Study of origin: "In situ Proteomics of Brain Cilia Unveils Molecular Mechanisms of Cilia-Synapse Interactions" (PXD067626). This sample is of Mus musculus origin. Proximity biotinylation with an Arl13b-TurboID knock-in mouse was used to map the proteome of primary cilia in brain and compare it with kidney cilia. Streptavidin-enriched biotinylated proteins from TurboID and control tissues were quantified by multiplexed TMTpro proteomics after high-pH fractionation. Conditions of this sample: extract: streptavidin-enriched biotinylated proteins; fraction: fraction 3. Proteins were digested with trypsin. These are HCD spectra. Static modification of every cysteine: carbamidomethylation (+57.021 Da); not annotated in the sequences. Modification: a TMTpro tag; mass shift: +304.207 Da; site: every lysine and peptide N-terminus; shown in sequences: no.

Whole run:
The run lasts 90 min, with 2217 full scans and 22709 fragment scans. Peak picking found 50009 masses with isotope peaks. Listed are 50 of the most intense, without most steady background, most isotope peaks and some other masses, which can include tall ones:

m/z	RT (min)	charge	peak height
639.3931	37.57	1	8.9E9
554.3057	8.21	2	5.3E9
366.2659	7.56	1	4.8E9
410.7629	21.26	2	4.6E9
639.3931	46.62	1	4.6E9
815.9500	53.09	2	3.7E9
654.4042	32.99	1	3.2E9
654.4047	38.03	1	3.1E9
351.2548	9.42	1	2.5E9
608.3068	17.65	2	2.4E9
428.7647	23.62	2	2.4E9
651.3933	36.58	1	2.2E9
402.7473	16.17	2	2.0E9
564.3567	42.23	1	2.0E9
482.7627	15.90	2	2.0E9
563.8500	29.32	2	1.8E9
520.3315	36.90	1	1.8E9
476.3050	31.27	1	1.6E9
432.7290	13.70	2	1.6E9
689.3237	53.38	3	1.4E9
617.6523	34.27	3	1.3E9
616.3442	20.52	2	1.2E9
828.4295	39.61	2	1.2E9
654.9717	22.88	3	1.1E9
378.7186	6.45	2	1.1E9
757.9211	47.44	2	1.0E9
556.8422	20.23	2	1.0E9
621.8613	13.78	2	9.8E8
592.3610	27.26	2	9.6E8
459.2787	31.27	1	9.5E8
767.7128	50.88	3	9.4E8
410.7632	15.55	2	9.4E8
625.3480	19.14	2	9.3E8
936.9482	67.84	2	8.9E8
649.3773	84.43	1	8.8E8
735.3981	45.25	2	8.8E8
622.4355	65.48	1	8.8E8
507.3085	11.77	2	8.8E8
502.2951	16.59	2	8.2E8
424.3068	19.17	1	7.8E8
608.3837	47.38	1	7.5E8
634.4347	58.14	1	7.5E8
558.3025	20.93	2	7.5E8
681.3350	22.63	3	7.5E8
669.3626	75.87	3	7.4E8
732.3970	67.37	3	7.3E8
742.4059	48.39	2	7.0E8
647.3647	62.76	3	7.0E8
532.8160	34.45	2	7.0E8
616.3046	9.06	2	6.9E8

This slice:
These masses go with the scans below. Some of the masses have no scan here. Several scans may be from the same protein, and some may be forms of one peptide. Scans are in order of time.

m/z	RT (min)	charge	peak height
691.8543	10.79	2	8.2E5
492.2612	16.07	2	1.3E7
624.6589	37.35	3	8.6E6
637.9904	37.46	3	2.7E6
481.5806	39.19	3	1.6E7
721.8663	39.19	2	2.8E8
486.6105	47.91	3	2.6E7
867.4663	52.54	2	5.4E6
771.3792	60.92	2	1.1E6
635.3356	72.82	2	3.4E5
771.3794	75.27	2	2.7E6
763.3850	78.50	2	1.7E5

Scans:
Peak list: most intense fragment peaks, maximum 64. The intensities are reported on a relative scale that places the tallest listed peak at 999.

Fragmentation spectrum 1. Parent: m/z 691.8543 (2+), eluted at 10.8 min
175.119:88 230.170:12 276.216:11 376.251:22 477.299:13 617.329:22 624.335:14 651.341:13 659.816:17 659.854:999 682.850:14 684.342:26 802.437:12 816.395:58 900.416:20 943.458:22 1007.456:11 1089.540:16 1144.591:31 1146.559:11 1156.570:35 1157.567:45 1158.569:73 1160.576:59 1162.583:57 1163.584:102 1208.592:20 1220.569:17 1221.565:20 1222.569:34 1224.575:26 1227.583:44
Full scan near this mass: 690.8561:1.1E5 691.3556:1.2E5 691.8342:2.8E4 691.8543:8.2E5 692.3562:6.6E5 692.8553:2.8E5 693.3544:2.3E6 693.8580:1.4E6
First choice: ATM[Oxidation]QNLNDR (prob. 90%)
From: Keratin, type I cytoskeletal 17 (Krt17, Q9QWL7) (or a close relative), a common contaminant
Annotation: y1 (175.119) | b1 (376.251) | b2 (477.299) | b3 (624.335) | parent-CH4SO^2 (659.854) | parent-H2O^2 (682.850) | b5-CH4SO (802.437) | y8-CH4SO (943.458) | y8 (1007.456) | b8-CH4SO (1144.591) | b8 (1208.592)

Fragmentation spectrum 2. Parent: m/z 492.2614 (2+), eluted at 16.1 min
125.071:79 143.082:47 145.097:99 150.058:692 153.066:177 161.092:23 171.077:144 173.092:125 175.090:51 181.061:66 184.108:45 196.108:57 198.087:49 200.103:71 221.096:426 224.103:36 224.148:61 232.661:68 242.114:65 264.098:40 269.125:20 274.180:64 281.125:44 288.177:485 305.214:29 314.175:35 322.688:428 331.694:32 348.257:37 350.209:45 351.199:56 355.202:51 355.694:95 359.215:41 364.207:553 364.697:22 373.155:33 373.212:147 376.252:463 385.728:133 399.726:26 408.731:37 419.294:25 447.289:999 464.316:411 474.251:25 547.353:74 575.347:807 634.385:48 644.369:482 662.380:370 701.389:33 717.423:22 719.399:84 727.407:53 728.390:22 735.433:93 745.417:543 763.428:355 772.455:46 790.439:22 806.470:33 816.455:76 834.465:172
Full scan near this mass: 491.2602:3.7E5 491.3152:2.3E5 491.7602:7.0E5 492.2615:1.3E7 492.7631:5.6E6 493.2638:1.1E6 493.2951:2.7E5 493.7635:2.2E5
First choice: AAQSTAM (prob. 99%)
From: Vesicle-fusing ATPase (Nsf, P46460)
Annotation: internal-TA-CO (145.097) | y1 (150.058) | internal-TA (173.092) | internal-AQ (200.103) | y2 (221.096) | cleaved tag (305.214) | a1 (348.257) | b1 (376.252) | a2 (419.294) | b2 (447.289) | a3 (547.353) | b3 (575.347) | a4 (634.385) | b4-H2O (644.369) | b4 (662.380) | a5 (735.433) | b5-H2O (745.417) | b5 (763.428) | a6 (806.470) | b6-H2O (816.455) | b6 (834.465)

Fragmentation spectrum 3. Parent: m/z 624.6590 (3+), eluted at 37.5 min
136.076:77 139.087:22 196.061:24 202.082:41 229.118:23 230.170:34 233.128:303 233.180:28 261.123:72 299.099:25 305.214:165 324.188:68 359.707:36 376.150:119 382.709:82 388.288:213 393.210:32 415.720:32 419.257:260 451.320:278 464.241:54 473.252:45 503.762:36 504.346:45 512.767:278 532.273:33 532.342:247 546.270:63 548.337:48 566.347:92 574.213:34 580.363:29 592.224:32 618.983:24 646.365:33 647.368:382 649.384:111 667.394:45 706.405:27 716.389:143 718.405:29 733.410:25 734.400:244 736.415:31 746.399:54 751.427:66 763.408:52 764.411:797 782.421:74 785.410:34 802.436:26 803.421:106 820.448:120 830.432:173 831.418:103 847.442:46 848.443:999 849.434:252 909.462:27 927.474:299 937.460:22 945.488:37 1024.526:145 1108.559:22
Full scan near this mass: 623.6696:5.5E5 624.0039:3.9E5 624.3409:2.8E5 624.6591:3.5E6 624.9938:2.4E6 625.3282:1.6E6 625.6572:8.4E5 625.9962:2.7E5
First choice: unassigned

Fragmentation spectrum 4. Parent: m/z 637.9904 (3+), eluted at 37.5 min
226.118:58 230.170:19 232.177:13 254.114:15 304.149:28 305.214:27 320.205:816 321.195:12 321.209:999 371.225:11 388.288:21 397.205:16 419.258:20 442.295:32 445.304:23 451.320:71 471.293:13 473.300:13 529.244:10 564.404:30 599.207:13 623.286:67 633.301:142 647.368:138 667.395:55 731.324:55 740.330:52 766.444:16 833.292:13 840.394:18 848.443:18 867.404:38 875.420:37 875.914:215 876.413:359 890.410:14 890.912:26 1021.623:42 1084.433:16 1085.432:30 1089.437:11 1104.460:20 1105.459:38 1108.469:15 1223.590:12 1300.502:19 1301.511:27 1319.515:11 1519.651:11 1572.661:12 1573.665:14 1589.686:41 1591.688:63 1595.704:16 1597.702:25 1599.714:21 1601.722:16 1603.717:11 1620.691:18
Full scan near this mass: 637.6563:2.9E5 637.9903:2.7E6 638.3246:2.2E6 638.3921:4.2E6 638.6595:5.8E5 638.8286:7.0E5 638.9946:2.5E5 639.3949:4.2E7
First choice: NIDSNPYDTDK plus a sodium ion in place of a proton (+21.982 Da), site not determined (prob. 40%)
From: Vesicle-fusing ATPase (Nsf, P46460), if the peptide is right
Annotation: cleaved tag (305.214) | b1 (419.258) | y1 (451.320) | y8^2 (633.301) | b3 (647.368) | y3 (667.395) | b5 (848.443)

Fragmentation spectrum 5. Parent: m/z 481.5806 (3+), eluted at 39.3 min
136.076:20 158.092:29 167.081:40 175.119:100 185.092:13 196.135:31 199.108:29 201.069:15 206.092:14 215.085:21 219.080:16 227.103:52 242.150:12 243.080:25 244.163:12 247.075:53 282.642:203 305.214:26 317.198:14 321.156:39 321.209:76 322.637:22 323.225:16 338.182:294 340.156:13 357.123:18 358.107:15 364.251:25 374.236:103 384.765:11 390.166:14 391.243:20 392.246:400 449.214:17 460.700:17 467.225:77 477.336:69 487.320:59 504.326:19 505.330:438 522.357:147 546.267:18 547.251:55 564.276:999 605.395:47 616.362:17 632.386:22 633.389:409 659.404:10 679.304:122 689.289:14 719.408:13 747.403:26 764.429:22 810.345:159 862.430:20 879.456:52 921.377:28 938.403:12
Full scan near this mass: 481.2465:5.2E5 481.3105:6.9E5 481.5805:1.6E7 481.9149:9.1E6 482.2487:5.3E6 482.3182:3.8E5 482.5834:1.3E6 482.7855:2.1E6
First choice: SLQMDPEYR (prob. 99%)
From: Vesicle-fusing ATPase (Nsf, P46460)
Annotation: imm Y (136.076) | y1-NH3 (158.092) | y1 (175.119) | internal-PE-CO (199.108) | internal-MD-CO (219.080) | internal-PE (227.103) | internal-LQ (242.150) | internal-MD (247.075) | y4^2 (282.642) | cleaved tag (305.214) | y2-NH3 (321.156) | y2 (338.182) | y5^2 (340.156) | a1 (364.251) | internal-PEY (390.166) | b1 (392.246) | y3-H2O (449.214) | y7-H2O^2 (460.700) | y3 (467.225) | a2 (477.336) | b2-H2O (487.320) | b2 (505.330) | y4-H2O (546.267) | y4-NH3 (547.251) | y4 (564.276) | a3 (605.395) | b3-NH3 (616.362) | b3 (633.389) | y5 (679.304) | b4-NH3 (747.403) | b4 (764.429) | y6 (810.345) | b5-NH3 (862.430) | b5 (879.456) | y7-NH3 (921.377) | y7 (938.403)

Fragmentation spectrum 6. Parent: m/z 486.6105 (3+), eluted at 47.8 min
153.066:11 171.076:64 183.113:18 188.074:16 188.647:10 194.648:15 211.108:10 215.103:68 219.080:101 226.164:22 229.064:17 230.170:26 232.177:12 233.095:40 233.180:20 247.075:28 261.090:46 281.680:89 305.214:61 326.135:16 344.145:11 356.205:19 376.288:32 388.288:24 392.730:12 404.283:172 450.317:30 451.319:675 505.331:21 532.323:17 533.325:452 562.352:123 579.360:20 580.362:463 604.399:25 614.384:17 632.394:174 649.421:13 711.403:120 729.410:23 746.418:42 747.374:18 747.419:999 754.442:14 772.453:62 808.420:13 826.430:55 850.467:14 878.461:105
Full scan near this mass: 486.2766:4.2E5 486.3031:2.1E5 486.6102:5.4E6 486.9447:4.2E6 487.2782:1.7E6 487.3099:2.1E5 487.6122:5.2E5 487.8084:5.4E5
First choice: VEVDMEK (prob. 99%)
From: Vesicle-fusing ATPase (Nsf, P46460) (or a close relative)
Annotation: internal-VD (215.103) | internal-DM-CO (219.080) | y1^2 (226.164) | internal-ME-CO (233.095) | internal-DM (247.075) | internal-ME (261.090) | y2-H2O^2 (281.680) | cleaved tag (305.214) | internal-EVD-H2O (326.135) | internal-EVD (344.145) | y3^2 (356.205) | a1 (376.288) | b1 (404.283) | y1 (451.319) | a2 (505.331) | b2 (533.325) | y2-H2O (562.352) | y2 (580.362) | a3 (604.399) | b3-H2O (614.384) | b3 (632.394) | y3 (711.403) | b4-H2O (729.410) | b4 (747.419) | y4-H2O (808.420) | y4 (826.430) | a5 (850.467) | b5 (878.461)

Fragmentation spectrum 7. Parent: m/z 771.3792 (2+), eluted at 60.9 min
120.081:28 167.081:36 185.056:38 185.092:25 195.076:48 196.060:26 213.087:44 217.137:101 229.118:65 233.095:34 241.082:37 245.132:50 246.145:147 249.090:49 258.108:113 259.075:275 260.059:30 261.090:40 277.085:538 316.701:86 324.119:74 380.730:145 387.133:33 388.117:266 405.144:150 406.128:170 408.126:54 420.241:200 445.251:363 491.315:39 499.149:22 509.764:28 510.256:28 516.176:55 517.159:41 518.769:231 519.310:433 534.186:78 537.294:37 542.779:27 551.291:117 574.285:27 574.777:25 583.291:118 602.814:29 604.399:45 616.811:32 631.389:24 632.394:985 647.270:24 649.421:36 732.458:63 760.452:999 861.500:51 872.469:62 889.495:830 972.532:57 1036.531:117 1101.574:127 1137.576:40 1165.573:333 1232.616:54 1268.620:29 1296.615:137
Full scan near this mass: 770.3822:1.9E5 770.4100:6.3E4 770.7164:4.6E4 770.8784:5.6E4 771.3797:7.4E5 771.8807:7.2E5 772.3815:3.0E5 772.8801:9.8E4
First choice: DVLQEM[Oxidation]EMLN (prob. 99%)
From: Vesicle-fusing ATPase (Nsf, P46460)
Annotation: internal-ML-CO (217.137) | y2-NH3 (229.118) | internal-EM-CO (233.095) | internal-ML (245.132) | y2 (246.145) | internal-EM[Oxidation]-CO (249.090) | internal-QE (258.108) | internal-EM[Oxidation]-H2O (259.075) | internal-EM (261.090) | internal-EM[Oxidation] (277.085) | internal-QEM[Oxidation]-H2O (387.133) | internal-EM[Oxidation]E-H2O (388.117) | internal-QEM[Oxidation] (405.144) | internal-EM[Oxidation]E (406.128) | internal-M[Oxidation]EM (408.126) | b1 (420.241) | a2 (491.315) | b2 (519.310) | internal-QEM[Oxidation]E (534.186) | a3 (604.399) | b3 (632.394) | a4 (732.458) | b4 (760.452) | a5 (861.500) | b5-NH3 (872.469) | b5 (889.495) | b6-CH4SO (972.532) | b6 (1036.531) | b7-CH4SO (1101.574) | a7 (1137.576) | b7 (1165.573) | b8-CH4SO (1232.616) | a8 (1268.620) | b8 (1296.615)

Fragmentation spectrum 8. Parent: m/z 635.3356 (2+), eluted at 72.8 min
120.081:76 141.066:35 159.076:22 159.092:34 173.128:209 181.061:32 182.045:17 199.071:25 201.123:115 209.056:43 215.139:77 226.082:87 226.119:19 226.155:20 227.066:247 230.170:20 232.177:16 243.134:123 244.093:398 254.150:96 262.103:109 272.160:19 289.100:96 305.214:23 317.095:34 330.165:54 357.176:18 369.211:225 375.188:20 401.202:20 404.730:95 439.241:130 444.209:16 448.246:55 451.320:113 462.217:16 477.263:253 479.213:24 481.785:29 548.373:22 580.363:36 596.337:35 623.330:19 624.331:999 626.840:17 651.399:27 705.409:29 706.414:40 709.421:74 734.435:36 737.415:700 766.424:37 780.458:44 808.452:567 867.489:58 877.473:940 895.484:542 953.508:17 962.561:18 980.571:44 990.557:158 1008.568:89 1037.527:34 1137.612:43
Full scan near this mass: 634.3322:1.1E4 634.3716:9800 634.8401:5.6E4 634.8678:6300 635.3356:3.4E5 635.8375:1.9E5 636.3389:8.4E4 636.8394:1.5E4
First choice: GDFLASLEN (prob. 99%)
From: Vesicle-fusing ATPase (Nsf, P46460)
Annotation: imm F (120.081) | internal-AS-H2O (141.066) | internal-AS (159.076) | internal-SL-CO (173.128) | internal-SL (201.123) | internal-LE-CO (215.139) | internal-LE (243.134) | y2-H2O (244.093) | internal-LAS-H2O (254.150) | y2 (262.103) | internal-LAS (272.160) | cleaved tag (305.214) | internal-SLE (330.165) | y3-H2O (357.176) | y3 (375.188) | internal-ASLE (401.202) | y4-H2O (444.209) | y4 (462.217) | b2 (477.263) | a3 (596.337) | b3 (624.331) | a4 (709.421) | b4 (737.415) | a5 (780.458) | b5 (808.452) | a6 (867.489) | b6-H2O (877.473) | b6 (895.484) | a7 (980.571) | b7-H2O (990.557) | b7 (1008.568) | b8 (1137.612)

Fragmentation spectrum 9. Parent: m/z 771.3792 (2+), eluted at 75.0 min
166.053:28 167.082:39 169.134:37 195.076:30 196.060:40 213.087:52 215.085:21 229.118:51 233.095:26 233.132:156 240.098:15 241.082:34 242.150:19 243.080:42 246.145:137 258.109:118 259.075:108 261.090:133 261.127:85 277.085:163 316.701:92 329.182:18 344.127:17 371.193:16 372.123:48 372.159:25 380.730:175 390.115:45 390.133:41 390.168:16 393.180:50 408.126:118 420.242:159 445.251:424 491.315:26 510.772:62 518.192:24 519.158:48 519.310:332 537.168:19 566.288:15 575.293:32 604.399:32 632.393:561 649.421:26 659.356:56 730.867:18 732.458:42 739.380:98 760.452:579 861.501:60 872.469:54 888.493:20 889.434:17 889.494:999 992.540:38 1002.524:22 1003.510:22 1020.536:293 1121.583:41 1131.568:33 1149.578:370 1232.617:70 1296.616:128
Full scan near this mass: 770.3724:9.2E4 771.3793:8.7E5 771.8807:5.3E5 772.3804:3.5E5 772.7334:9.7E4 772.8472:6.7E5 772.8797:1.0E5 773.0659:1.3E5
The same precursor as scan 7, but 14 min later. A modification may sit on another residue here, which would move the fragments between the two sites. Recurring here: scan 7's b1, b2, b3, b4, b5, b8 and y2.
First choice: DVLQEMEM[Oxidation]LN (prob. 99%)
From: Vesicle-fusing ATPase (Nsf, P46460)
Annotation: y2-NH3 (229.118) | internal-EM-CO (233.095) | internal-M[Oxidation]L-CO (233.132) | internal-QE-H2O (240.098) | internal-LQ (242.150) | internal-EM-H2O (243.080) | y2 (246.145) | internal-QE (258.109) | internal-EM[Oxidation]-H2O (259.075) | internal-EM (261.090) | internal-M[Oxidation]L (261.127) | internal-EM[Oxidation] (277.085) | y3-CH4SO (329.182) | internal-LQE (371.193) | internal-EME-H2O (372.123) | internal-EM[Oxidation]L-H2O (372.159) | internal-MEM[Oxidation]-H2O (390.115) | internal-EME (390.133) | internal-EM[Oxidation]L (390.168) | y3 (393.180) | internal-MEM[Oxidation] (408.126) | b1 (420.242) | a2 (491.315) | internal-QEME (518.192) | b2 (519.310) | internal-EMEM[Oxidation] (537.168) | a3 (604.399) | b3 (632.393) | a4 (732.458) | parent-CH4SO^2 (739.380) | b4 (760.452) | a5 (861.501) | b5-NH3 (872.469) | b5 (889.494) | a6 (992.540) | b6-H2O (1002.524) | b6-NH3 (1003.510) | b6 (1020.536) | a7 (1121.583) | b7-H2O (1131.568) | b7 (1149.578) | b8-CH4SO (1232.617) | b8 (1296.616)

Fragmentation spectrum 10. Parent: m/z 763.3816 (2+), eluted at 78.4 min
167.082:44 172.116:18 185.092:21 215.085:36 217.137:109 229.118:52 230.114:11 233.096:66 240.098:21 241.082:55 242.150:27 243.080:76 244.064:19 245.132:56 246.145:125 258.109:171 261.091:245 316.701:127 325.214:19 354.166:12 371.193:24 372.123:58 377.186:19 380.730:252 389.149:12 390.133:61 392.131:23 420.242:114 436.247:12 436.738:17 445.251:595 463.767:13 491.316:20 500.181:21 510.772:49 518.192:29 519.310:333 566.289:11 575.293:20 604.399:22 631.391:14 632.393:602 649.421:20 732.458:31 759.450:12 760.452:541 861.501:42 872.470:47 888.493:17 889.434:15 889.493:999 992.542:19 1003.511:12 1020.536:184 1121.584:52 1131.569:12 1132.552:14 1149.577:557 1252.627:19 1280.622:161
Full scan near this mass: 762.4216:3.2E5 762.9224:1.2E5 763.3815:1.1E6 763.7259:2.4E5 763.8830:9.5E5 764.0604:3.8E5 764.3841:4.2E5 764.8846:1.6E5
Compared with scan 7, the neutral mass is about 16.00 Da lighter. Recurring here: that scan's b1, b2, b3, b4, b5 and y2. Moved by the same mass: that scan's b6 to 1020.536, b7 to 1149.577, b8 to 1280.622.
First choice: DVLQEMEMLN (prob. 99%)
From: Vesicle-fusing ATPase (Nsf, P46460)
Annotation: internal-ML-CO (217.137) | y2-NH3 (229.118) | internal-QE-CO (230.114) | internal-EM-CO (233.096) | internal-QE-H2O (240.098) | internal-LQ (242.150) | internal-EM-H2O (243.080) | internal-ML (245.132) | y2 (246.145) | internal-QE (258.109) | internal-EM (261.091) | internal-LQE (371.193) | internal-EME-H2O (372.123) | y3 (377.186) | internal-QEM (389.149) | internal-EME (390.133) | internal-MEM (392.131) | b1 (420.242) | a2 (491.316) | internal-QEME (518.192) | b2 (519.310) | a3 (604.399) | b3 (632.393) | a4 (732.458) | b4 (760.452) | a5 (861.501) | b5-NH3 (872.470) | b5 (889.493) | a6 (992.542) | b6-NH3 (1003.511) | b6 (1020.536) | a7 (1121.584) | b7-H2O (1131.569) | b7-NH3 (1132.552) | b7 (1149.577) | a8 (1252.627) | b8 (1280.622)

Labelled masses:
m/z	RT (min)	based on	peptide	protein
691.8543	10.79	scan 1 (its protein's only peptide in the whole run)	ATM[Oxidation]QNLNDR	Krt17 (or a close relative), a contaminant (rests on one peptide)
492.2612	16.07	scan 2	AAQSTAM	Nsf
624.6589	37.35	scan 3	unknown	-
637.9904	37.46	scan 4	NIDSNPYDTDK with a sodium ion in place of a proton (+21.982 Da); the site is not settled (only a guess)	Nsf, if the peptide is right
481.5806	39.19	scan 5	SLQMDPEYR	Nsf
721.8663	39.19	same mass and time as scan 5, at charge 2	SLQMDPEYR	Nsf
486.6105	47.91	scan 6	VEVDMEK	Nsf (or a close relative)
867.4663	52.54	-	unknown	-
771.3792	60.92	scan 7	DVLQEM[Oxidation]EMLN	Nsf
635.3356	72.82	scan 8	GDFLASLEN	Nsf
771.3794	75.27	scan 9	DVLQEMEM[Oxidation]LN	Nsf
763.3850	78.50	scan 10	DVLQEMEMLN	Nsf

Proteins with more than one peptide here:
- Scans 2, 5, 6, 7, 8, 9 and 10: 5 peptides of Vesicle-fusing ATPase (Nsf, P46460). These scans cover residues 447-453, 463-469, 478-486, 650-659 and 717-725 of its 744 residues. 1 of the peptides could also come from a close relative. Scan 4 may belong here too.